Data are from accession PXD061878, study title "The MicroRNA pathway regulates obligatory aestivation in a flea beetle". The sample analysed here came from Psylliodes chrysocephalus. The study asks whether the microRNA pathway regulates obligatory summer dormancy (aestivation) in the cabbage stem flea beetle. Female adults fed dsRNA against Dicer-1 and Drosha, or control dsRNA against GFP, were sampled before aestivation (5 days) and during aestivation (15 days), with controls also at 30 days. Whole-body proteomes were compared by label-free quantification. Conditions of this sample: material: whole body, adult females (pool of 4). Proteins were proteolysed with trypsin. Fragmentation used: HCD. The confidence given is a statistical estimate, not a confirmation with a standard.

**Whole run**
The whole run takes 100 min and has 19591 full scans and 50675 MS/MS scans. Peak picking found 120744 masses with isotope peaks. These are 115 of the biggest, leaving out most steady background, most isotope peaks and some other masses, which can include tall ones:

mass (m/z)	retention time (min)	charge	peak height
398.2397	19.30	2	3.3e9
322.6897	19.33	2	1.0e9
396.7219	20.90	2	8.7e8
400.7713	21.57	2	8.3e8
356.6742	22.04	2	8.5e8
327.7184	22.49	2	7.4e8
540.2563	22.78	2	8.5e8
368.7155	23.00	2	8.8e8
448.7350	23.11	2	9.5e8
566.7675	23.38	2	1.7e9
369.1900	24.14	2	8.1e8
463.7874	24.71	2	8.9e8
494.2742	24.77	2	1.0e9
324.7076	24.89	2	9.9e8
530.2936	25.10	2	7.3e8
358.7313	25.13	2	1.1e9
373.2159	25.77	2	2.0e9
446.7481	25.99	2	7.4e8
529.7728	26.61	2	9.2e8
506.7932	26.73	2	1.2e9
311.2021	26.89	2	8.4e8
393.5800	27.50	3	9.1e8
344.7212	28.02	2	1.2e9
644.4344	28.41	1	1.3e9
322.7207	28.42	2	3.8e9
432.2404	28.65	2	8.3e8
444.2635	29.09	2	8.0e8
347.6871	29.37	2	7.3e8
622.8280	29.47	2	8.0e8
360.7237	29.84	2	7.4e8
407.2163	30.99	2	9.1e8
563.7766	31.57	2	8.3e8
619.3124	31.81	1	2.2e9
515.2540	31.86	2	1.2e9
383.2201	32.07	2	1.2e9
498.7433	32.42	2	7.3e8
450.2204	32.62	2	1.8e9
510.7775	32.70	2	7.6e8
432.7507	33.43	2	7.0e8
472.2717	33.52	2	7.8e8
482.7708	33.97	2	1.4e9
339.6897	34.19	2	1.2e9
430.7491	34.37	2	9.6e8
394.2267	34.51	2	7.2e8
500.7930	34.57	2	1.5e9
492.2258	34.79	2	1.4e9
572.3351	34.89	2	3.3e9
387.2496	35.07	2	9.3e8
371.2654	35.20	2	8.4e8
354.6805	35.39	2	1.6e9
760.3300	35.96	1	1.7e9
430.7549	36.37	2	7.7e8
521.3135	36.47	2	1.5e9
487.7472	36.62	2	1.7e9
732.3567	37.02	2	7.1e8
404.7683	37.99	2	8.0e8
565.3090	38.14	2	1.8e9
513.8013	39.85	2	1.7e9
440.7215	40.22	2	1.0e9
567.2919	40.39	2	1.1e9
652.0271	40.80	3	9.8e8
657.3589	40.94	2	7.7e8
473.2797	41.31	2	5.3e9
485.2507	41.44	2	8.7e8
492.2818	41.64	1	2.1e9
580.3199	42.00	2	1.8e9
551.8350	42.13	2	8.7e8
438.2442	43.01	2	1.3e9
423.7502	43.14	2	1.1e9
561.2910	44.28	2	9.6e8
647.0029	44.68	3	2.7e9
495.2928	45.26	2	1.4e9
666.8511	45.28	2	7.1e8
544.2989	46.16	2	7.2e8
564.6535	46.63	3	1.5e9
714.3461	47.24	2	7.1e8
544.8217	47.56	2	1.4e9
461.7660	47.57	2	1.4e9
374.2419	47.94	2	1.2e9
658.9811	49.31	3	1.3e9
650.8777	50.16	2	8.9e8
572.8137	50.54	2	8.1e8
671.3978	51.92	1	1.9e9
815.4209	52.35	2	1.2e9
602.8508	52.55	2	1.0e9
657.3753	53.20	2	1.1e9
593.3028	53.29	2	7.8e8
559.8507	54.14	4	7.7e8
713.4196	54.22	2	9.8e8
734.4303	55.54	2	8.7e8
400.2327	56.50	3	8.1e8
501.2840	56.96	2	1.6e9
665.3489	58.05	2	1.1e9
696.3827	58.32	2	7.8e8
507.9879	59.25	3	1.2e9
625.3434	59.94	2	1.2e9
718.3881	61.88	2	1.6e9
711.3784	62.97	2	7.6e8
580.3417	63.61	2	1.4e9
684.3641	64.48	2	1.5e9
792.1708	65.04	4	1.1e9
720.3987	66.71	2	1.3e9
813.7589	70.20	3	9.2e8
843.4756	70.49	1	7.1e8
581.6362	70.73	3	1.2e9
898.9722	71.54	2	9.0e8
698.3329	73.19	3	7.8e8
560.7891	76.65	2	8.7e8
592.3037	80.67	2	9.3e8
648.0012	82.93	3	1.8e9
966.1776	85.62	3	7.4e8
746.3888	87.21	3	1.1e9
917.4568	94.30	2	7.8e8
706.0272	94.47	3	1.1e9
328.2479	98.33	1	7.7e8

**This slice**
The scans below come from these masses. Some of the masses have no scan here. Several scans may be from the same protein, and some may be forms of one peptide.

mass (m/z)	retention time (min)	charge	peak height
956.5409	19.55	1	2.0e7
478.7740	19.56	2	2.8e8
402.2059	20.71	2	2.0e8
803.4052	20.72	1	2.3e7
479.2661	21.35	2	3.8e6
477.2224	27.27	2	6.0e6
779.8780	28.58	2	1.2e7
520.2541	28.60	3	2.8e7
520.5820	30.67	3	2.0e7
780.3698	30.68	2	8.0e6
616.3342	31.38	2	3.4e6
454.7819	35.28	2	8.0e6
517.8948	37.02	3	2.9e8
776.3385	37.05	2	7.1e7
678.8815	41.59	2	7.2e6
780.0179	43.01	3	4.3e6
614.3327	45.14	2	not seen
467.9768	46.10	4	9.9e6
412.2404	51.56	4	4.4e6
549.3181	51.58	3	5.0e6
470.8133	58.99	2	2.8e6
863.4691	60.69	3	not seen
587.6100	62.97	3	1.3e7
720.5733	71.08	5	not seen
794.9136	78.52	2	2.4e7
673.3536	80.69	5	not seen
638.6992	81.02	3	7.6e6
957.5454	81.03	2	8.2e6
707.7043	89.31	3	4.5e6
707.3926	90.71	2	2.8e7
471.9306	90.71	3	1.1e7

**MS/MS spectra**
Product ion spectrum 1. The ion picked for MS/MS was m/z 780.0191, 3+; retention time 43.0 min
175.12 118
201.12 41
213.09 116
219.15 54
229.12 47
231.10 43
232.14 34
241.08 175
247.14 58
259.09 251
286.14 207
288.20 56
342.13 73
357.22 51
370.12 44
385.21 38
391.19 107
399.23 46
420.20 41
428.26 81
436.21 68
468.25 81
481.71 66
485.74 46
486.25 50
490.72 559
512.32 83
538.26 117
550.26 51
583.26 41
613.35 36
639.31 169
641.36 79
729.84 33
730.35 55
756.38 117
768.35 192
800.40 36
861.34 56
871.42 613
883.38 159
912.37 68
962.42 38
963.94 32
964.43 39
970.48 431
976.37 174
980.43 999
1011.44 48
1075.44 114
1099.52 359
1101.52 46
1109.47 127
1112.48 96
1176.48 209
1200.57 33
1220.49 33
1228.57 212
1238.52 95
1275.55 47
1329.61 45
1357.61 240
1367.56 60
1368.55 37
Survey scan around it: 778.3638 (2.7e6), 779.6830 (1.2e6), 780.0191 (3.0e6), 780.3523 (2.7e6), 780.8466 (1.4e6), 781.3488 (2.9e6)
Rank 1: RLEIEDDVEEEPDETFSER selected as M+1 - near certain, 99%
Source protein: Mitochondrial import receptor subunit TOM22 homolog (PSYICH_LOCUS2719, A0A9P0CDS4)
Ion assignments: y1 at 175.12, internal-VE-CO at 201.12, internal-PD at 213.09, internal-VE at 229.12, internal-ET at 231.10, internal-EE-H2O at 241.08, internal-EE at 259.09, internal-EPD at 342.13, y3 at 391.19, b3 at 399.23, b7²⁺ at 436.21, y8-H2O²⁺ at 481.71, b8²⁺ at 485.74, y8²⁺ at 490.72, b4 at 512.32, y4 at 538.26, b9²⁺ at 550.26, y5 at 639.31, b5 at 641.36, b6 at 756.38, y6 at 768.35, b7 at 871.42, y7 at 883.38, y8-H2O at 962.42, b8 at 970.48, y8 at 980.43, b9 at 1099.52, y9 at 1109.47, a10 at 1200.57, y10-H2O at 1220.49, b10 at 1228.57, y10 at 1238.52, a11 at 1329.61, b11 at 1357.61, y11 at 1367.56

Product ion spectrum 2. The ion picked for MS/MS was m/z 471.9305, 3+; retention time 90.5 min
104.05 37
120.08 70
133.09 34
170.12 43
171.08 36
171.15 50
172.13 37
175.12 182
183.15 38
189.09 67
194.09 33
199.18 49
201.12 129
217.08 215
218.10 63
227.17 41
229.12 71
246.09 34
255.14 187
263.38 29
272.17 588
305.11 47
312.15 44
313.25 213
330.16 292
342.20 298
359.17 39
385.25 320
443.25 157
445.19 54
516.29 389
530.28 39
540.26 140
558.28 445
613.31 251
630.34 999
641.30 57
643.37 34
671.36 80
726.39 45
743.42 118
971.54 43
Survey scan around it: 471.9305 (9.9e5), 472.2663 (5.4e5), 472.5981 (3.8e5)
Rank 1: TDLLDILNMIPR - near certain, 99%
Source protein: Uncharacterized protein (PSYICH_LOCUS13462, A0A9P0GL72)
Ion assignments: M immonium at 104.05, y1 at 175.12, a2 at 189.09, internal-LL-CO at 199.18, internal-DL-CO at 201.12, b2 at 217.08, internal-NM-CO at 218.10, internal-LL at 227.17, internal-DL at 229.12, internal-NM at 246.09, y2-NH3 at 255.14, y2 at 272.17, b3-H2O at 312.15, b3 at 330.16, internal-DLL at 342.20, internal-LNM at 359.17, y3 at 385.25, b4 at 443.25, y4 at 516.29, a5 at 530.28, b5-H2O at 540.26, b5 at 558.28, y5-NH3 at 613.31, y5 at 630.34, a6 at 643.37, b6 at 671.36, y6-NH3 at 726.39, y6 at 743.42, y8 at 971.54

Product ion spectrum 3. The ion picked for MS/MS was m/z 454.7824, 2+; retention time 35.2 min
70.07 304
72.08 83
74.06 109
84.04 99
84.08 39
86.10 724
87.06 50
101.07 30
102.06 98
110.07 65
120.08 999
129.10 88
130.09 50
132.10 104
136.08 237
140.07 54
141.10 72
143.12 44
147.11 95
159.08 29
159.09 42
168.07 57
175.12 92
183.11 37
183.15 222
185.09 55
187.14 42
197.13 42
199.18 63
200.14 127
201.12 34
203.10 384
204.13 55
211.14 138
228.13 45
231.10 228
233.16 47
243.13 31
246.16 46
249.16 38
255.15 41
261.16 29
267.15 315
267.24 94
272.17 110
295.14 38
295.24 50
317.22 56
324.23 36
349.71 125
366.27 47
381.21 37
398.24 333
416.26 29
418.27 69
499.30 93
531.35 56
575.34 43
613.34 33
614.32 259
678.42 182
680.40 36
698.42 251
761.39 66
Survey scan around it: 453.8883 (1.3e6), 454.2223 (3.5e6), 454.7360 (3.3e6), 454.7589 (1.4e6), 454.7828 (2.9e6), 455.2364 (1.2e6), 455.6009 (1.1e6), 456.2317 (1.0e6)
Rank 1: LPPLIEAR - very likely, 90%
Source protein: Tetratricopeptide repeat protein 1 (PSYICH_LOCUS5123, A0A9P0CQR3)
Ion assignments: P immonium at 70.07, E-H2O immonium at 84.04, L/I immonium at 86.10, E immonium at 102.06, y1 at 175.12, a2 at 183.15, b2 at 211.14, y2 at 246.16, internal-PLI at 324.23, y6²⁺ at 349.71, y7²⁺ at 398.24, y6-H2O at 680.40, y6 at 698.42

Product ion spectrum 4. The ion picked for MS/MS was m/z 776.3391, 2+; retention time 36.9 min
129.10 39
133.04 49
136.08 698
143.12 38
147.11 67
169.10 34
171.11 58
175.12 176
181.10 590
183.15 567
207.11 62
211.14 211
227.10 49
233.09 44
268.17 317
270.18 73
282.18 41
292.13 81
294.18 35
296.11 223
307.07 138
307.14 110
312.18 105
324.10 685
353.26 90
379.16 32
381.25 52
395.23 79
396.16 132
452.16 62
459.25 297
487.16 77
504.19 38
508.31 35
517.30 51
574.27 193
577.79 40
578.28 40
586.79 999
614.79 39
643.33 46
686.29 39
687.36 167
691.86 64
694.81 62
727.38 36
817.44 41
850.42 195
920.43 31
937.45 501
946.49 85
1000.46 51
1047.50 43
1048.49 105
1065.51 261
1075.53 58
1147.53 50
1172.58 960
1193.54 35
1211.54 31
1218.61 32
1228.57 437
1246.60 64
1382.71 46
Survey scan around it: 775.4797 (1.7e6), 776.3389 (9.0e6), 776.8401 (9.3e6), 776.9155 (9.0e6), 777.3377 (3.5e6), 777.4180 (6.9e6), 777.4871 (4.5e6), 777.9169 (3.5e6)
Rank 1: YC[Carbamidomethyl]YQSYIDFHR - near certain, 99%
Source protein: Cytochrome c oxidase subunit (PSYICH_LOCUS486, A0A9P0G7T2)
Ion assignments: C(cam) immonium at 133.04, Y immonium at 136.08, y1 at 175.12, internal-YQ at 292.13, a2 at 296.11, y2 at 312.18, b2 at 324.10, internal-YQS at 379.16, internal-C[Carbamidomethyl]YQ at 452.16, y3 at 459.25, b3 at 487.16, y4 at 574.27, y9²⁺ at 614.79, y10-NH3²⁺ at 686.29, y5 at 687.36, y10²⁺ at 694.81, y6 at 850.42, y7-NH3 at 920.43, y7 at 937.45, y8-H2O at 1047.50, y8-NH3 at 1048.49, y8 at 1065.51, y9-NH3 at 1211.54, y9 at 1228.57
Another precursor seems to contribute: VAPIPEENSVAEGIK [z=2] - y1 at 147.11, b2 at 171.11, b3 at 268.17, b4 at 381.25, y5 at 517.30, y8 at 817.44, y9 at 946.49, y10 at 1075.53, y11 at 1172.58, y13 at 1382.71

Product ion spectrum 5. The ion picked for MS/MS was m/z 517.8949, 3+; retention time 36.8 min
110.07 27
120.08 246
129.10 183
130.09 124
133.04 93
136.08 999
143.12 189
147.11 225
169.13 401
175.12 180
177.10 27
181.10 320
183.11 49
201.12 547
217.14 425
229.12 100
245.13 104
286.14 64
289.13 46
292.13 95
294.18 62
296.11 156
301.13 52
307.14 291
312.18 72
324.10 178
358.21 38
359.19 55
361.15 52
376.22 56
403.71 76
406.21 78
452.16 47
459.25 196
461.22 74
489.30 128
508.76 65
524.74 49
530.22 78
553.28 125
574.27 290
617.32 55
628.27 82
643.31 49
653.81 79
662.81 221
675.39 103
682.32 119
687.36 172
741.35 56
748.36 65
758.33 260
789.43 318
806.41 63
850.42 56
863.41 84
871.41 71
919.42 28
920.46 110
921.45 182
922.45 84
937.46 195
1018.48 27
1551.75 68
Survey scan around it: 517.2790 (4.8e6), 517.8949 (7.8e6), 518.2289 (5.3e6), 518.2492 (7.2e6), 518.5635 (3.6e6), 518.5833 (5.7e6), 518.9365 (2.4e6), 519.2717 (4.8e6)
The same neutral mass as scan 4, at another charge and at about the same time. Recurring here: that scan's b2, y1, y2, y3, y4, y5, y6 and y7.
Rank 1: YC[Carbamidomethyl]YQSYIDFHR - near certain, 99%
Source protein: Cytochrome c oxidase subunit (PSYICH_LOCUS486, A0A9P0G7T2)
Ion assignments: H immonium at 110.07, F immonium at 120.08, C(cam) immonium at 133.04, Y immonium at 136.08, y1 at 175.12, a2 at 296.11, y2 at 312.18, b2 at 324.10, internal-C[Carbamidomethyl]YQ at 452.16, y3 at 459.25, y8-NH3²⁺ at 524.74, y4 at 574.27, y5 at 687.36, y6 at 850.42, y7 at 937.46
Another precursor seems to contribute: DIEREDIEFVC[Carbamidomethyl]K [z=3] - y1 at 147.11, b2 at 229.12, y2 at 307.14, y3 at 406.21, y4 at 553.28, y5 at 682.32, b6 at 758.33, b7 at 871.41

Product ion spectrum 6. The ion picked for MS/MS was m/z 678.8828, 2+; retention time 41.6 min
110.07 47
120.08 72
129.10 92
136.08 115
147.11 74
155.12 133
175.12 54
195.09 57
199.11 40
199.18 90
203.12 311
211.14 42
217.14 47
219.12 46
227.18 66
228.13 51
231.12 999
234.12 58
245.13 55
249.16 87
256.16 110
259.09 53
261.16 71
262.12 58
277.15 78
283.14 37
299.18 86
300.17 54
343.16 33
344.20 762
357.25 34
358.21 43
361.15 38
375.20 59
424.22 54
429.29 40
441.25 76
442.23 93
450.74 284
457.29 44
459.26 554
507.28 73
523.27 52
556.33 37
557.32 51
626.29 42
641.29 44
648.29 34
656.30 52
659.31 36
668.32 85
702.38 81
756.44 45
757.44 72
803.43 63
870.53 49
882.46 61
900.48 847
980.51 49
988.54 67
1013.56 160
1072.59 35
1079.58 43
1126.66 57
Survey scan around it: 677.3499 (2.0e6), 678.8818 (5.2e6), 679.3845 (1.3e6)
Rank 1: VMILPTGSVPTNK - near certain, 99%
Source protein: Proteasome activator complex subunit 3 (PSYICH_LOCUS844, A0A9P0G782)
Ion assignments: y1-H2O at 129.10, y1 at 147.11, internal-PT at 199.11, internal-IL-CO at 199.18, a2 at 203.12, internal-LP at 211.14, internal-MI-CO at 217.14, internal-IL at 227.18, b2 at 231.12, internal-MI at 245.13, y2 at 261.16, internal-PTGS at 343.16, b3 at 344.20, a4 at 429.29, y4-H2O at 441.25, y4-NH3 at 442.23, y9²⁺ at 450.74, b4 at 457.29, y4 at 459.26, y10²⁺ at 507.28, y7 at 702.38, y8 at 803.43, y9-H2O at 882.46, y9 at 900.48, y10 at 1013.56, y11 at 1126.66

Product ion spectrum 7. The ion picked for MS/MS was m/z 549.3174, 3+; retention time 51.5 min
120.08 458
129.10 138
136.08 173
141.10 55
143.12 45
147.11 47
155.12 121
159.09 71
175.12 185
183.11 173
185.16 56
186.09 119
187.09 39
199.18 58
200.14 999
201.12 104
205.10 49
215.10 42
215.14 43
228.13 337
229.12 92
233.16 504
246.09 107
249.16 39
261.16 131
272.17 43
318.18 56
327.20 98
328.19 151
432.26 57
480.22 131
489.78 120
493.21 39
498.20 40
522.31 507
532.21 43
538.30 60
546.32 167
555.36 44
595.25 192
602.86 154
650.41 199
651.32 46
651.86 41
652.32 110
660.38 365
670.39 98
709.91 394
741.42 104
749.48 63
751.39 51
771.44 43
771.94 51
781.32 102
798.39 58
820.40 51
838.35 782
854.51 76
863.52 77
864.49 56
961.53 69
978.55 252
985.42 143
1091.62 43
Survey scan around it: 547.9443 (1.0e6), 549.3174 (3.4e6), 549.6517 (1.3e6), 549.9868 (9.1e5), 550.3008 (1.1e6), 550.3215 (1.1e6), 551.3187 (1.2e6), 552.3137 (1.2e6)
Rank 1: NLVDLIDNVKPHIR - near certain, 99%
Source protein: Proteasome activator complex subunit 3 (PSYICH_LOCUS844, A0A9P0G782)
Ion assignments: y1 at 175.12, a2 at 200.14, internal-DL-CO at 201.12, internal-VD at 215.10, b2 at 228.13, internal-DL at 229.12, b3 at 327.20, internal-LVD at 328.19, y7²⁺ at 432.26, y8²⁺ at 489.78, y4 at 522.31, y9²⁺ at 546.32, y10²⁺ at 602.86, y5 at 650.41, y11-NH3²⁺ at 651.86, y11²⁺ at 660.38, y12²⁺ at 709.91, y6 at 749.48, y7 at 863.52, y8 at 978.55, y9 at 1091.62
Another precursor seems to contribute: LFGWDSSMR [z=2] - b2 at 261.16, b3 at 318.18, y4 at 480.22, y5 at 595.25, y7 at 838.35, y8 at 985.42

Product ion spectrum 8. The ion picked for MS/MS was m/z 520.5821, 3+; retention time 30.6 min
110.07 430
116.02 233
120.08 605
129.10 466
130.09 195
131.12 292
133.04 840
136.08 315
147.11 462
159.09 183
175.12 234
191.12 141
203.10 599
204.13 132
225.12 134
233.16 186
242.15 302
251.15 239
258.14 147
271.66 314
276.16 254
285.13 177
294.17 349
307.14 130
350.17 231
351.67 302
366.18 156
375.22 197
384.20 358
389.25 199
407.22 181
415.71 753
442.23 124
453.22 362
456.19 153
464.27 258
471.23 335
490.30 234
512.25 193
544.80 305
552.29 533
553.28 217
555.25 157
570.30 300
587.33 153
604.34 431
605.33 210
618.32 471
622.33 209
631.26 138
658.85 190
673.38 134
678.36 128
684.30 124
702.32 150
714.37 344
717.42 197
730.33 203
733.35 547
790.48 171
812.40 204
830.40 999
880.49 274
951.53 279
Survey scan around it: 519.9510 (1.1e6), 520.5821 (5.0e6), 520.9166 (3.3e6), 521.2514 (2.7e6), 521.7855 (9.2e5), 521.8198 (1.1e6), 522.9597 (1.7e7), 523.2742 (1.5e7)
Rank 1: VFHSVC[Carbamidomethyl]PN[Deamidated]GWVEK - near certain, 99%
Source protein: Cytochrome c oxidase subunit (PSYICH_LOCUS486, A0A9P0G7T2)
Ion assignments: H immonium at 110.07, F immonium at 120.08, y1-H2O at 129.10, y1-NH3 at 130.09, C(cam) immonium at 133.04, y1 at 147.11, W immonium at 159.09, y2 at 276.16, internal-FH at 285.13, y3 at 375.22, b3 at 384.20, y7²⁺ at 415.71, b4-H2O at 453.22, internal-PN[Deamidated]GW at 456.19, b4 at 471.23, b5-H2O at 552.29, internal-PN[Deamidated]GWV at 555.25, b5 at 570.30, y5 at 618.32, internal-PN[Deamidated]GWVE at 684.30, b6 at 730.33, y6 at 733.35, y7-H2O at 812.40, y7 at 830.40

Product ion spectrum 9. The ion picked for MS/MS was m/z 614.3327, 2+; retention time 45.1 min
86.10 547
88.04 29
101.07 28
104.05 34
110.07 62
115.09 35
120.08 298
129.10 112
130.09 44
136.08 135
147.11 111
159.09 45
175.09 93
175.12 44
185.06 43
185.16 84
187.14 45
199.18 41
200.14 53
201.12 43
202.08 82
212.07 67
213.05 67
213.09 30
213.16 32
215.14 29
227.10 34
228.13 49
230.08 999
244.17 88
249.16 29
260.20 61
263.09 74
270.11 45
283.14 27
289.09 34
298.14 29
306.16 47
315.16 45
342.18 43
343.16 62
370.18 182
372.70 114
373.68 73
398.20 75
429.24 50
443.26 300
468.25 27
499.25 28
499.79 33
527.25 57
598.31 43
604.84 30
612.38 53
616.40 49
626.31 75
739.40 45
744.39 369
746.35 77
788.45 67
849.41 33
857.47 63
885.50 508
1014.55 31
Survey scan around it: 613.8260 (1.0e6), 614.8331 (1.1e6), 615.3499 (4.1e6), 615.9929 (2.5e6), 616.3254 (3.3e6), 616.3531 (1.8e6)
Rank 1: DNLPGDSGLVLK - near certain, 99%
Source protein: Calnexin (PSYICH_LOCUS1713, A0A9P0CJI2)
Ion assignments: L/I immonium at 86.10, a1 at 88.04, y1-H2O at 129.10, y1-NH3 at 130.09, y1 at 147.11, internal-LV-CO at 185.16, internal-NL-CO at 200.14, a2 at 202.08, b2-H2O at 212.07, b2-NH3 at 213.05, internal-LV at 213.16, internal-NL at 228.13, b2 at 230.08, y2 at 260.20, internal-PGD at 270.11, a3 at 315.16, b3 at 343.16, y9²⁺ at 443.26, y10²⁺ at 499.79, internal-PGDSGL at 527.25, y6 at 616.40, y8 at 788.45, y9 at 885.50

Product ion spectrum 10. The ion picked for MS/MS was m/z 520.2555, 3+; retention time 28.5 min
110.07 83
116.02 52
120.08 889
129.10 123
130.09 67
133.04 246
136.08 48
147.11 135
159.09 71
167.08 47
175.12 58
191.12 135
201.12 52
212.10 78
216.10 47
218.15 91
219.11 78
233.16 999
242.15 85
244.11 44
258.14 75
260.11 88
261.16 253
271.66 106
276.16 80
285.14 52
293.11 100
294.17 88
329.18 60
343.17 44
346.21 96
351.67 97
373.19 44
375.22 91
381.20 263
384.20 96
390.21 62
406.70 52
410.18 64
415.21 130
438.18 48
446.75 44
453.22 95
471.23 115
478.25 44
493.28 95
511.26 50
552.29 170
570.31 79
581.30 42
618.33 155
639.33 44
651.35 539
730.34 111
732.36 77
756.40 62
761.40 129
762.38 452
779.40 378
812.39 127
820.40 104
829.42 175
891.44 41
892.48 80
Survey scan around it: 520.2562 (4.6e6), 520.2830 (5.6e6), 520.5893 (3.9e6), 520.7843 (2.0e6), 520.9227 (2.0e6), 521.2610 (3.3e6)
Relative to scan 8, this peptide measures about 0.98 Da lighter. Recurring here: that scan's b3, b4, b5, b6, y1, y3 and y5. Shifted by that mass, divided by the ion's charge: that scan's y6 to 732.36, y7 to 829.42, y7²⁺ to 415.21.
Rank 1: VFHSVC[Carbamidomethyl]PNGWVEK - near certain, 99%
Source protein: Cytochrome c oxidase subunit (PSYICH_LOCUS486, A0A9P0G7T2)
Ion assignments: H immonium at 110.07, F immonium at 120.08, y1-H2O at 129.10, y1-NH3 at 130.09, C(cam) immonium at 133.04, y1 at 147.11, W immonium at 159.09, y2-H2O at 258.14, internal-GWV at 343.17, y3 at 375.22, b3 at 384.20, y7-NH3²⁺ at 406.70, y7²⁺ at 415.21, b4-H2O at 453.22, b4 at 471.23, b5-H2O at 552.29, b5 at 570.31, y5 at 618.33, b6 at 730.34, y6 at 732.36, y7-NH3 at 812.39, y7 at 829.42

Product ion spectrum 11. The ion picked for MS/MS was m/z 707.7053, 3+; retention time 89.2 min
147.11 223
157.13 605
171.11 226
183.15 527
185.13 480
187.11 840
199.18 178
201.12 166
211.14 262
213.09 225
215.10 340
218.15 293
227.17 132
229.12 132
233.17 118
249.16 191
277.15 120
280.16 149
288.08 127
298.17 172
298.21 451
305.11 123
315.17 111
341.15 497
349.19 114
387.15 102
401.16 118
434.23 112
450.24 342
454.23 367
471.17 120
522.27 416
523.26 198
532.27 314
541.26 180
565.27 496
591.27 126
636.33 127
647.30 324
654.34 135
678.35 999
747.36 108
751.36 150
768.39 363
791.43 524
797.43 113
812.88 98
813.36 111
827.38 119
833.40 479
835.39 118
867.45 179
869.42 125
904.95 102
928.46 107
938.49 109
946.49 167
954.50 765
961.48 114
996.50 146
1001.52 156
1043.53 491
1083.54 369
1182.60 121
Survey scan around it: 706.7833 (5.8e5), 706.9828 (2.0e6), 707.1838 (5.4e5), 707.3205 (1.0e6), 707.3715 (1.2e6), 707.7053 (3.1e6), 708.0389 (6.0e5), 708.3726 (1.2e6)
Rank 1: GIPDQLSLNVEYILDTMAK selected as M+1 - near certain, 99%
Source protein: Integrin alpha-2 domain-containing protein (PSYICH_LOCUS5128, A0A9P0CIW9)
Ion assignments: y1 at 147.11, b2 at 171.11, y2-NH3 at 201.12, y2 at 218.15, internal-SLN at 315.17, internal-PDQ at 341.15, y3 at 349.19, y4 at 450.24, internal-IPDQ at 454.23, internal-PDQLS at 541.26, y5 at 565.27, internal-PDQLSL at 654.34, y6 at 678.35, y7 at 791.43, b9 at 938.49, y8 at 954.50, y9 at 1083.54, y10 at 1182.60

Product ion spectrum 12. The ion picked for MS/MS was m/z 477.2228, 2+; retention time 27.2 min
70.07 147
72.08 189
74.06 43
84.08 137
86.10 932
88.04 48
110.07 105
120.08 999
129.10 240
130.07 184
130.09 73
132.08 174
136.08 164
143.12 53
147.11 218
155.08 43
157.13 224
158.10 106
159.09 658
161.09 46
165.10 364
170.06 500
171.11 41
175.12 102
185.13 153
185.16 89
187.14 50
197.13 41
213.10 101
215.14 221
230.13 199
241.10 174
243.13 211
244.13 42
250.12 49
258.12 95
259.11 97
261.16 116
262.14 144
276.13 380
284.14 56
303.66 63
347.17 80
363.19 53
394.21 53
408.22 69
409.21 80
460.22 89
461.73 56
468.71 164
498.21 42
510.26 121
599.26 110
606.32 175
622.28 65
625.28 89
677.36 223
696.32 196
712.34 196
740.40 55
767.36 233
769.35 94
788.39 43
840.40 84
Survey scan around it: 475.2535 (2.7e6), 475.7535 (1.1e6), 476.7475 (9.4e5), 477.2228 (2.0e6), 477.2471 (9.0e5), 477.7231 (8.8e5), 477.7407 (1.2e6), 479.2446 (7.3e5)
Rank 1: WAADTFDK - near certain, 99%
Source protein: Calnexin (PSYICH_LOCUS1713, A0A9P0CJI2)
Ion assignments: T immonium at 74.06, K-NH3 immonium at 84.08, D immonium at 88.04, F immonium at 120.08, y1-H2O at 129.10, y1-NH3 at 130.09, y1 at 147.11, W immonium at 159.09, a2 at 230.13, y2-H2O at 244.13, b2 at 258.12, y2 at 262.14, y3 at 409.21, precursor-NH3²⁺ at 468.71, y4 at 510.26, y5 at 625.28, y6 at 696.32, y7 at 767.36
Another precursor seems to contribute: FQAPTFNK [z=2] - y2 at 261.16, b2 at 276.13, b3 at 347.17, y3 at 408.22, y5 at 606.32, y6 at 677.36

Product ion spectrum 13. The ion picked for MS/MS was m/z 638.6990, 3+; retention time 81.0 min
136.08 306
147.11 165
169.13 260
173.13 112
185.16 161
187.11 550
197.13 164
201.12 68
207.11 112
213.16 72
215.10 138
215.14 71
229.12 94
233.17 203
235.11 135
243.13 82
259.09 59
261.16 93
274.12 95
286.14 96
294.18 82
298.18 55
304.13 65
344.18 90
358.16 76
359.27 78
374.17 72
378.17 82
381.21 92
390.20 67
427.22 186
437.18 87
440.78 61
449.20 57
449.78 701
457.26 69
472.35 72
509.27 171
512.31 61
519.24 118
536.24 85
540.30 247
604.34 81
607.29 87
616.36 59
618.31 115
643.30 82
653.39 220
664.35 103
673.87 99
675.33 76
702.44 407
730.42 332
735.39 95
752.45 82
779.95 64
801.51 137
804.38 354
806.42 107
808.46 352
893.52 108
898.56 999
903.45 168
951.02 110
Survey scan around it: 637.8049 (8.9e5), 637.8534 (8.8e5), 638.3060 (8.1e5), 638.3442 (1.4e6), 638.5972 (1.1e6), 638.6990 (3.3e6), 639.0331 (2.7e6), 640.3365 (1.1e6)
Rank 1: FIEEVEGVIPVTEILVK - near certain, 99%
Source protein: Uncharacterized protein (PSYICH_LOCUS13462, A0A9P0GL72)
Ion assignments: y1 at 147.11, a2 at 233.17, b2 at 261.16, internal-VEG at 286.14, internal-PVT at 298.18, internal-TEI at 344.18, internal-EEV at 358.16, y3 at 359.27, b3 at 390.20, internal-PVTE at 427.22, y8-H2O²⁺ at 440.78, y8²⁺ at 449.78, internal-TEIL at 457.26, y4 at 472.35, b4 at 519.24, internal-PVTEI at 540.30, b5 at 618.31, internal-PVTEIL at 653.39, y6 at 702.44, y7 at 801.51, b7 at 804.38, y8 at 898.56, b8 at 903.45

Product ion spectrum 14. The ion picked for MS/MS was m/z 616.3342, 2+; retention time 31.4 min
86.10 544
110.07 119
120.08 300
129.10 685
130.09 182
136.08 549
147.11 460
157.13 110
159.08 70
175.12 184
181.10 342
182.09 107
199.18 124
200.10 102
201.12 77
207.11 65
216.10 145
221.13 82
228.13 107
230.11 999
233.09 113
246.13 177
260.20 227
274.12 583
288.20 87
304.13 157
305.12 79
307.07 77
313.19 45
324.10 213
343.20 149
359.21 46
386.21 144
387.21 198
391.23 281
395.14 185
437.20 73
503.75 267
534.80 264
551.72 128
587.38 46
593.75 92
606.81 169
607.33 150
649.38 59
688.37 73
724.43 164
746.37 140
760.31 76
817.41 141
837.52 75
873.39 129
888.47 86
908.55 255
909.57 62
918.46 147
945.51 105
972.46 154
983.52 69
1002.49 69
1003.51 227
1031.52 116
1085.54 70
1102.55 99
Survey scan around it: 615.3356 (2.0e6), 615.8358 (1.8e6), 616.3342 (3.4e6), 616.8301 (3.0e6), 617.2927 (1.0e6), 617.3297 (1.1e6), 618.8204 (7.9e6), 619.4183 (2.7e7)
Rank 1: YC[Carbamidomethyl]ALHDIVLK - very likely, 90%
Source protein: Proteasome activator complex subunit 3 (PSYICH_LOCUS844, A0A9P0G782)
Ion assignments: L/I immonium at 86.10, H immonium at 110.07, y1-H2O at 129.10, y1-NH3 at 130.09, Y immonium at 136.08, y1 at 147.11, y2 at 260.20, b2 at 324.10, b3 at 395.14, b7²⁺ at 437.20, y9²⁺ at 534.80, y5 at 587.38, y6 at 724.43, b6 at 760.31, y7 at 837.52, b7 at 873.39, y8 at 908.55, b8 at 972.46, b9 at 1085.54

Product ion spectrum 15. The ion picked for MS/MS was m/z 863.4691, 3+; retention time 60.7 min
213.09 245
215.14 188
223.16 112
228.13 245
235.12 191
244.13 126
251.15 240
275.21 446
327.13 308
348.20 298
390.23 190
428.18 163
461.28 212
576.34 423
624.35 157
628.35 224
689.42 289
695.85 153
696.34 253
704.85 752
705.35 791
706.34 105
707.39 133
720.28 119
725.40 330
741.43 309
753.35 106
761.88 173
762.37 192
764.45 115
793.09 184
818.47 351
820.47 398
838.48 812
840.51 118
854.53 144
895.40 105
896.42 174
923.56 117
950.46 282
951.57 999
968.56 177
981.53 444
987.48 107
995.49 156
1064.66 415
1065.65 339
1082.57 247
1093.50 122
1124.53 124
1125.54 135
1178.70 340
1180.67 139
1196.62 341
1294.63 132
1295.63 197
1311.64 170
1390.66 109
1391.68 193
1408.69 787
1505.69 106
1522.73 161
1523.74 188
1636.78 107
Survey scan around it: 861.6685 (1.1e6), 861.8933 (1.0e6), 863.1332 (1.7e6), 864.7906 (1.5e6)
Rank 1: LPHLYTLILNPDNTYEISVDKK selected as M+2 - near certain, 99%
Source protein: Calnexin (PSYICH_LOCUS1713, A0A9P0CJI2)
Ion assignments: internal-PD at 213.09, internal-TL at 215.14, internal-HL-CO at 223.16, internal-LN at 228.13, internal-PH at 235.12, internal-DK at 244.13, internal-HL at 251.15, y2 at 275.21, internal-NPD at 327.13, b3 at 348.20, y3 at 390.23, internal-PDNT at 428.18, b4 at 461.28, y5 at 576.34, b5 at 624.35, y6 at 689.42, y12-H2O²⁺ at 695.85, y12-NH3²⁺ at 696.34, y12²⁺ at 704.85, y12²⁺ iso1 at 705.35, b6-H2O at 707.39, internal-PDNTYE at 720.28, b6 at 725.40, y13²⁺ at 761.88, y13²⁺ iso1 at 762.37, y7 at 818.47, b7-H2O at 820.47, b7 at 838.48, b8 at 951.57, y8 at 981.53, b9 at 1064.66, y9 at 1082.57, b10 at 1178.70, y10 at 1196.62, y11-NH3 at 1294.63, y11-NH3 iso1 at 1295.63, y11 at 1311.64, y12-NH3 at 1391.68, y12 at 1408.69, y13 at 1522.73, y13 iso1 at 1523.74

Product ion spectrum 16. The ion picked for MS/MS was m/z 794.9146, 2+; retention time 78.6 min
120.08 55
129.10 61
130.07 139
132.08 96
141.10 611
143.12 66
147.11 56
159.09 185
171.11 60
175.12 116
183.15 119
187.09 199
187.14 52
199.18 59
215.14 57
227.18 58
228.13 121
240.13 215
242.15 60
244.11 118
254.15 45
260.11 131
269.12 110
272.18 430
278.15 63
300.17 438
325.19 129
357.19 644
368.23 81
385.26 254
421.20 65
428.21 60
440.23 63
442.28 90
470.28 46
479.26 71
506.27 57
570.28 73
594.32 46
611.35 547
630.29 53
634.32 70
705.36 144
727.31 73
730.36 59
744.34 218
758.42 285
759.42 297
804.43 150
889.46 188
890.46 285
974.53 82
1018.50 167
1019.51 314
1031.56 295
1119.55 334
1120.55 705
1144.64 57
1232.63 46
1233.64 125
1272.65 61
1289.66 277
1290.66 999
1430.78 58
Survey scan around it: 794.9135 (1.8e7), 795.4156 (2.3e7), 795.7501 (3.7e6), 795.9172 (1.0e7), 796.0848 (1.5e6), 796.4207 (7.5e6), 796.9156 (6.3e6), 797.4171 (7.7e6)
Rank 1: LWGLTEMFPEPIR - near certain, 99%
Source protein: Mitochondrial import receptor subunit TOM22 homolog (PSYICH_LOCUS2719, A0A9P0CDS4)
Ion assignments: F immonium at 120.08, W immonium at 159.09, y1 at 175.12, a2 at 272.18, b2 at 300.17, b3 at 357.19, y3-NH3 at 368.23, y3 at 385.26, a4 at 442.28, b4 at 470.28, y5-NH3 at 594.32, y5 at 611.35, y6 at 758.42, y7 at 889.46, y8 at 1018.50, y9 at 1119.55, y10 at 1232.63, y11 at 1289.66

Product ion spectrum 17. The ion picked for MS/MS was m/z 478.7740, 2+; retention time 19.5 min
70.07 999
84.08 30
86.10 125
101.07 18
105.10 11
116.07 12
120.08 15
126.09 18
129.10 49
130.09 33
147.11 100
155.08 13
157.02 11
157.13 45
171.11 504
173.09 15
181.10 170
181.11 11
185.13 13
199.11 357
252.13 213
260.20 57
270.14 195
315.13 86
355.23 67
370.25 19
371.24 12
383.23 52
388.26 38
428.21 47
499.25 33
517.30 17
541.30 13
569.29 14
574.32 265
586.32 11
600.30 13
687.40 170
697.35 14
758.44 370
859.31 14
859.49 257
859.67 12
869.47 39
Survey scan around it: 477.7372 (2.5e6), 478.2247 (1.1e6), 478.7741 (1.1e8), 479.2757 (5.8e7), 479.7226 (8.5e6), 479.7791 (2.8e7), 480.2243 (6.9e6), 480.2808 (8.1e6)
Rank 1: PTAIGEQIK - near certain, 99%
Source protein: Cytochrome c oxidase subunit (PSYICH_LOCUS486, A0A9P0G7T2)
Ion assignments: P immonium at 70.07, K-NH3 immonium at 84.08, L/I immonium at 86.10, Q immonium at 101.07, y1-H2O at 129.10, y1-NH3 at 130.09, y1 at 147.11, internal-TA-H2O at 155.08, internal-AI-CO at 157.13, a2 at 171.11, internal-TA at 173.09, b2-H2O at 181.10, internal-AI at 185.13, b2 at 199.11, b3-H2O at 252.13, y2 at 260.20, b3 at 270.14, internal-GEQ at 315.13, a4 at 355.23, y3-H2O at 370.25, b4 at 383.23, y3 at 388.26, internal-IGEQ at 428.21, y4 at 517.30, a6 at 541.30, b6 at 569.29, y5 at 574.32, y6 at 687.40, b7 at 697.35, y7 at 758.44, y8 at 859.49

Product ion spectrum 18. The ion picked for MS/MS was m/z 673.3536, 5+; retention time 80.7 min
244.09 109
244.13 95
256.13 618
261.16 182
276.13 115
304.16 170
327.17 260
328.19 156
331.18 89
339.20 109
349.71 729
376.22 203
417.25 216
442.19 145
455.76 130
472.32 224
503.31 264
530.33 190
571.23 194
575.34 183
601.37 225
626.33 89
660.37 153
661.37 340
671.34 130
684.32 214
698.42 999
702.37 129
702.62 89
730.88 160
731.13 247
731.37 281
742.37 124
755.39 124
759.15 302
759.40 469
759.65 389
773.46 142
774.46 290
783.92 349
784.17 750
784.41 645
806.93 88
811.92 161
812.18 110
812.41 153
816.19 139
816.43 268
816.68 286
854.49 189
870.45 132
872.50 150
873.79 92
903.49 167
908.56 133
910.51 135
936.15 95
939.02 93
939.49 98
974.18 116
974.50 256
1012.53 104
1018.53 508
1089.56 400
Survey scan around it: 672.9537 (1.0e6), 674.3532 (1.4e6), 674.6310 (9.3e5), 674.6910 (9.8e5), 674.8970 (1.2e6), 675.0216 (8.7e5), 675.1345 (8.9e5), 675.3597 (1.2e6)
Rank 1: VEVLDSVDKLESVAHQLNTEIMHLTNAINK selected as M+2 - toss-up, 50% / VEVLDSVDKLESVAHQLN[Deamidated]TEIMHLTNAINK selected as M+1 - long shot, 30% / VEVLDSVDKLESVAHQ[Deamidated]LNTEIMHLTNAINK selected as M+1 - long shot, 5%
The extra dalton could be deamidation or an isotope peak.
Source protein: Biopterin-dependent aromatic amino acid hydroxylase family profile domain-containing protein (PSYICH_LOCUS10180, A0A9P0D298)
Ion assignments under the best match: y2-NH3 at 244.13, y2 at 261.16, b3 at 328.19, y8²⁺ at 455.76, y16³⁺ at 626.33, y6 at 660.37, y6 iso1 at 661.37, y15²⁺ at 870.45, y23³⁺ at 873.79, y8 at 910.51, y17²⁺ at 974.50

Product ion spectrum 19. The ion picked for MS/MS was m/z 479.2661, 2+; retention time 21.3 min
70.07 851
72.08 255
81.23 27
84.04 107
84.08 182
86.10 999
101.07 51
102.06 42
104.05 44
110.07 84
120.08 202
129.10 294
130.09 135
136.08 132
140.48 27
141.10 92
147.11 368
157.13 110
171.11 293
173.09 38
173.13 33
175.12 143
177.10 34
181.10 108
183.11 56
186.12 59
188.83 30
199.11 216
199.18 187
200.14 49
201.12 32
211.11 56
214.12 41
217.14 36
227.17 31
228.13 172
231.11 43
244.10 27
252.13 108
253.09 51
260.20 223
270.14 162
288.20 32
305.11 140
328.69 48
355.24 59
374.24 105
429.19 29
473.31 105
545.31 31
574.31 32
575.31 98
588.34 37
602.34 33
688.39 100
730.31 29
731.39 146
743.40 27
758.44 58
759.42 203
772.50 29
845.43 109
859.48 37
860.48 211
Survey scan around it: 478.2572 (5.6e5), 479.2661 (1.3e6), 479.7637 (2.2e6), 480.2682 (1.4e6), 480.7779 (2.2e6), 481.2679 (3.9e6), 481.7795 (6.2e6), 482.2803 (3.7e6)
Compared with scan 17, the neutral mass is about 0.98 Da heavier. The peaks in common include that scan's b2, b3, y1 and y2. Shifted by that mass: that scan's y5 to 575.31, y6 to 688.39, y7 to 759.42, y8 to 860.48.
Rank 1: PTAIGEQ[Deamidated]IK - very likely, 95%
Source protein: Cytochrome c oxidase subunit (PSYICH_LOCUS486, A0A9P0G7T2)
Ion assignments: P immonium at 70.07, E-H2O immonium at 84.04, K-NH3 immonium at 84.08, L/I immonium at 86.10, E immonium at 102.06, y1-H2O at 129.10, y1-NH3 at 130.09, y1 at 147.11, a2 at 171.11, internal-TA at 173.09, b2-H2O at 181.10, b2 at 199.11, b3-H2O at 252.13, y2 at 260.20, b3 at 270.14, y5 at 575.31, y6 at 688.39, y7 at 759.42, y8 at 860.48

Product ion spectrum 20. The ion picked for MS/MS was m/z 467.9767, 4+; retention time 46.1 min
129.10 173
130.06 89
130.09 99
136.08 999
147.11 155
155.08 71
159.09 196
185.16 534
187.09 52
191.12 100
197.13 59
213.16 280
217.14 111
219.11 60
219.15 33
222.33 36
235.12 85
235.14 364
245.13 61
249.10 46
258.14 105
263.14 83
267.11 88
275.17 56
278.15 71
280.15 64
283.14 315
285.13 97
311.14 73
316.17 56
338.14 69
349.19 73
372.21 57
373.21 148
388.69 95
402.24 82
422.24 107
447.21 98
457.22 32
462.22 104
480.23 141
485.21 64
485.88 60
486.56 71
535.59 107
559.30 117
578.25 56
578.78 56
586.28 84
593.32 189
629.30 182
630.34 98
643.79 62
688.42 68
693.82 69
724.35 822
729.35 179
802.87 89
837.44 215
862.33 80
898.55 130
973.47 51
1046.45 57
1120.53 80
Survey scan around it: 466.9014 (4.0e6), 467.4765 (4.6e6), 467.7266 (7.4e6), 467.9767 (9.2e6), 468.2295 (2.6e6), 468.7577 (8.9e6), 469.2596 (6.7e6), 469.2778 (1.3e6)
Rank 1: VYFAEHFDDLAHFQK selected as M+2 - near certain, 99%
Source protein: Calnexin (PSYICH_LOCUS1713, A0A9P0CJI2)
Ion assignments: y1-H2O at 129.10, y1-NH3 at 130.09, Y immonium at 136.08, y1 at 147.11, a2 at 235.14, b2-H2O at 245.13, y2-NH3 at 258.14, b2 at 263.14, y2 at 275.17, y4²⁺ at 280.15, internal-AEH at 338.14, y6²⁺ at 372.21, y3 at 422.24, internal-FAEH at 485.21, y12³⁺ at 486.56, y13³⁺ at 535.59, y4 at 559.30, y10²⁺ at 629.30, y5 at 630.34, y11²⁺ at 693.82, y12²⁺ at 729.35, y13²⁺ at 802.87, y8 at 973.47, y9 at 1120.53

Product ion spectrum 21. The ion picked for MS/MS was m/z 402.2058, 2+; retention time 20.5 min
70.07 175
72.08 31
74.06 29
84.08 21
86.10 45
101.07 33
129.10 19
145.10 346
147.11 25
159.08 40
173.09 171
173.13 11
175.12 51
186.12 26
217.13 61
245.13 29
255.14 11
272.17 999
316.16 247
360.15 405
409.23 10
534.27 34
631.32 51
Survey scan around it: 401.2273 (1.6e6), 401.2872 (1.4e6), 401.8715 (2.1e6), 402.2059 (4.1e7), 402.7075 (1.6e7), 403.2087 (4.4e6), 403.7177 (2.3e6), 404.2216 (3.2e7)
Rank 1: TAPFDPR - very likely, 95%
Source protein: Cytochrome c oxidase subunit (PSYICH_LOCUS486, A0A9P0G7T2)
Ion assignments: P immonium at 70.07, a1 at 74.06, a2 at 145.10, b2 at 173.09, y1 at 175.12, internal-PF-CO at 217.13, internal-PF at 245.13, y2-NH3 at 255.14, y2 at 272.17, y5²⁺ at 316.16, internal-PFD at 360.15, y4 at 534.27, y5 at 631.32

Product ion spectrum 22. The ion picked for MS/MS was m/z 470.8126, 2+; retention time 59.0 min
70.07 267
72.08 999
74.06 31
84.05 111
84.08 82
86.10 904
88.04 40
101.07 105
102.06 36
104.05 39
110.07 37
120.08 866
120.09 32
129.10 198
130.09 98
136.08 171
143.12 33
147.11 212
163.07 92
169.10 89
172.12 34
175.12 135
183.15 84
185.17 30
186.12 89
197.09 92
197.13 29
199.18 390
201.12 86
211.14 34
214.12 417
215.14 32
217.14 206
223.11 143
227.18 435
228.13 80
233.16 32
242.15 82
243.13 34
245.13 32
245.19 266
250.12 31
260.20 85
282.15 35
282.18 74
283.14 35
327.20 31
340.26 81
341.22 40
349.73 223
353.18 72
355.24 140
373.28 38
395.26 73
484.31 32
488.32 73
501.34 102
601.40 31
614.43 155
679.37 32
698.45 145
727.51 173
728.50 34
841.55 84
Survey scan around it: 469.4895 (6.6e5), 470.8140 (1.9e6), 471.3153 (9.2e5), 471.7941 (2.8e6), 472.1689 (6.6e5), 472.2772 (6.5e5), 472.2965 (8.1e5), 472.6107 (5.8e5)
Rank 1: VNLLQLIK - near certain, 99%
Source protein: Biopterin-dependent aromatic amino acid hydroxylase family profile domain-containing protein (PSYICH_LOCUS10180, A0A9P0D298)
Ion assignments: V immonium at 72.08, Q-NH3 immonium at 84.05, K-NH3 immonium at 84.08, L/I immonium at 86.10, Q immonium at 101.07, y1-H2O at 129.10, y1-NH3 at 130.09, y1 at 147.11, a2 at 186.12, b2-NH3 at 197.09, b2 at 214.12, y2 at 260.20, b3 at 327.20, internal-NLL at 341.22, internal-LLQ at 355.24, y3 at 373.28, y4-NH3 at 484.31, y4 at 501.34, y5 at 614.43, y6 at 727.51, y7 at 841.55

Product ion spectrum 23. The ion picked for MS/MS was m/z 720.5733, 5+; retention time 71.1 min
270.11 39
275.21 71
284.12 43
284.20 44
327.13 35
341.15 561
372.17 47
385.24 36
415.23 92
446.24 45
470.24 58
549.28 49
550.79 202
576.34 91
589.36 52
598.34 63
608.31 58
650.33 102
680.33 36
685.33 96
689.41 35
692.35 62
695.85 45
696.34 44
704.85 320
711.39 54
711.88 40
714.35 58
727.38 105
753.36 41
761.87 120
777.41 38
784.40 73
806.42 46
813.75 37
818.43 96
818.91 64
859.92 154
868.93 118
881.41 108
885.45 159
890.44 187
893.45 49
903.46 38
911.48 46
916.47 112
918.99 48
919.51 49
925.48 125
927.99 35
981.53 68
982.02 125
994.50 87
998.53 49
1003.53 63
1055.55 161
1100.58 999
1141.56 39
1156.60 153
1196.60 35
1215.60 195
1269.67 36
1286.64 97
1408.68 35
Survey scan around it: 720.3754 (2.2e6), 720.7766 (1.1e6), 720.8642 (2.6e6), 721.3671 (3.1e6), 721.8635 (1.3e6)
Rank 1: IEEYFSDKLPHLYTLILNPDNTYEISVDKK selected as M+1 - very likely, 90%
Source protein: Calnexin (PSYICH_LOCUS1713, A0A9P0CJI2)
Ion assignments: y2 at 275.21, internal-NPD at 327.13, b3 at 372.17, y12³⁺ at 470.24, y5 at 576.34, b11²⁺ at 680.33, y6 at 689.41, y12-H2O²⁺ at 695.85, y12-NH3²⁺ at 696.34, y12²⁺ at 704.85, y13-NH3²⁺ at 753.36, y13²⁺ at 761.87, y14²⁺ at 818.43, b14-H2O²⁺ at 859.92, b14²⁺ at 868.93, b15-H2O²⁺ at 916.47, b15²⁺ at 925.48, y8 at 981.53, b16²⁺ at 982.02, y10 at 1196.60, y12 at 1408.68

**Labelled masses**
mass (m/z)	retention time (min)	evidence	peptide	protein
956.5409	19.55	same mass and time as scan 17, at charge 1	PTAIGEQIK	Cytochrome c oxidase subunit (A0A9P0G7T2)
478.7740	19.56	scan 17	PTAIGEQIK	Cytochrome c oxidase subunit (A0A9P0G7T2)
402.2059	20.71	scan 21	TAPFDPR	Cytochrome c oxidase subunit (A0A9P0G7T2)
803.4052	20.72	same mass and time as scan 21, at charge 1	TAPFDPR	Cytochrome c oxidase subunit (A0A9P0G7T2)
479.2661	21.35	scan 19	PTAIGEQ[Deamidated]IK	Cytochrome c oxidase subunit (A0A9P0G7T2)
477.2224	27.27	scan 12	WAADTFDK	Calnexin (A0A9P0CJI2)
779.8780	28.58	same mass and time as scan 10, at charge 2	VFHSVC[Carbamidomethyl]PNGWVEK	Cytochrome c oxidase subunit (A0A9P0G7T2)
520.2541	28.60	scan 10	VFHSVC[Carbamidomethyl]PNGWVEK	Cytochrome c oxidase subunit (A0A9P0G7T2)
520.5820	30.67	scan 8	VFHSVC[Carbamidomethyl]PN[Deamidated]GWVEK	Cytochrome c oxidase subunit (A0A9P0G7T2)
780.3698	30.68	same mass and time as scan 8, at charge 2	VFHSVC[Carbamidomethyl]PN[Deamidated]GWVEK	Cytochrome c oxidase subunit (A0A9P0G7T2)
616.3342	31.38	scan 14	YC[Carbamidomethyl]ALHDIVLK	Proteasome activator complex subunit 3 (A0A9P0G782)
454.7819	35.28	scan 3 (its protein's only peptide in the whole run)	LPPLIEAR	Tetratricopeptide repeat protein 1 (A0A9P0CQR3) (rests on one peptide)
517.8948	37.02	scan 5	YC[Carbamidomethyl]YQSYIDFHR	Cytochrome c oxidase subunit (A0A9P0G7T2)
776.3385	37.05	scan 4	YC[Carbamidomethyl]YQSYIDFHR	Cytochrome c oxidase subunit (A0A9P0G7T2)
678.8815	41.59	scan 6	VMILPTGSVPTNK	Proteasome activator complex subunit 3 (A0A9P0G782)
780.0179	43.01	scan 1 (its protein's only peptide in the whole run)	RLEIEDDVEEEPDETFSER selected as M+1	Mitochondrial import receptor subunit TOM22 homolog (A0A9P0CDS4) (rests on one peptide)
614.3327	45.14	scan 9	DNLPGDSGLVLK	Calnexin (A0A9P0CJI2)
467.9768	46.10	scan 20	VYFAEHFDDLAHFQK selected as M+2	Calnexin (A0A9P0CJI2)
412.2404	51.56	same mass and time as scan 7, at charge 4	NLVDLIDNVKPHIR	Proteasome activator complex subunit 3 (A0A9P0G782)
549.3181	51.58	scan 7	NLVDLIDNVKPHIR	Proteasome activator complex subunit 3 (A0A9P0G782)
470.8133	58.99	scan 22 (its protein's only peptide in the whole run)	VNLLQLIK	Biopterin-dependent aromatic amino acid hydroxylase family profile domain-containing protein (A0A9P0D298) (rests on one peptide)
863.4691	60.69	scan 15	LPHLYTLILNPDNTYEISVDKK selected as M+2	Calnexin (A0A9P0CJI2)
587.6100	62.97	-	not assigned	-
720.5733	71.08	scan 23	IEEYFSDKLPHLYTLILNPDNTYEISVDKK selected as M+1	Calnexin (A0A9P0CJI2)
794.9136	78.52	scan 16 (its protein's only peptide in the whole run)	LWGLTEMFPEPIR	Mitochondrial import receptor subunit TOM22 homolog (A0A9P0CDS4) (rests on one peptide)
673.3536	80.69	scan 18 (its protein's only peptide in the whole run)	VEVLDSVDKLESVAHQLNTEIMHLTNAINK selected as M+2 (uncertain)	Biopterin-dependent aromatic amino acid hydroxylase family profile domain-containing protein (A0A9P0D298) (rests on one peptide)
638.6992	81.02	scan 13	FIEEVEGVIPVTEILVK	Uncharacterized protein (A0A9P0GL72)
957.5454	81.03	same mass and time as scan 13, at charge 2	FIEEVEGVIPVTEILVK	Uncharacterized protein (A0A9P0GL72)
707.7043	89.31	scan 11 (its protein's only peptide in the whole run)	GIPDQLSLNVEYILDTMAK selected as M+1	Integrin alpha-2 domain-containing protein (A0A9P0CIW9) (rests on one peptide)
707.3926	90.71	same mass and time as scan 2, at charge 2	TDLLDILNMIPR	Uncharacterized protein (A0A9P0GL72)
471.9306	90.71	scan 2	TDLLDILNMIPR	Uncharacterized protein (A0A9P0GL72)

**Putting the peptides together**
- Scans 1 and 16: 2 peptides of Mitochondrial import receptor subunit TOM22 homolog (PSYICH_LOCUS2719, A0A9P0CDS4). These scans cover residues 30-61 of its 143 residues.
- Scans 2 and 13: 2 peptides of Uncharacterized protein (PSYICH_LOCUS13462, A0A9P0GL72). These scans cover residues 42-53 and 140-156 of its 224 residues.
- Scans 4, 5, 8, 10, 17, 19 and 21: 4 peptides of Cytochrome c oxidase subunit (PSYICH_LOCUS486, A0A9P0G7T2). These scans cover residues 2-17, 26-36 and 54-66 of its 80 residues.
- Scans 6, 7 and 14: 3 peptides of Proteasome activator complex subunit 3 (PSYICH_LOCUS844, A0A9P0G782). These scans cover residues 101-127 and 228-237 of its 255 residues.
- Scans 9, 12, 15, 20 and 23: 5 peptides of Calnexin (PSYICH_LOCUS1713, A0A9P0CJI2). These scans cover residues 53-67, 98-109, 213-242 and 437-444 of its 582 residues.
- Scans 18 and 22: 2 peptides of Biopterin-dependent aromatic amino acid hydroxylase family profile domain-containing protein (PSYICH_LOCUS10180, A0A9P0D298). These scans cover residues 164-171 and 497-526 of its 532 residues.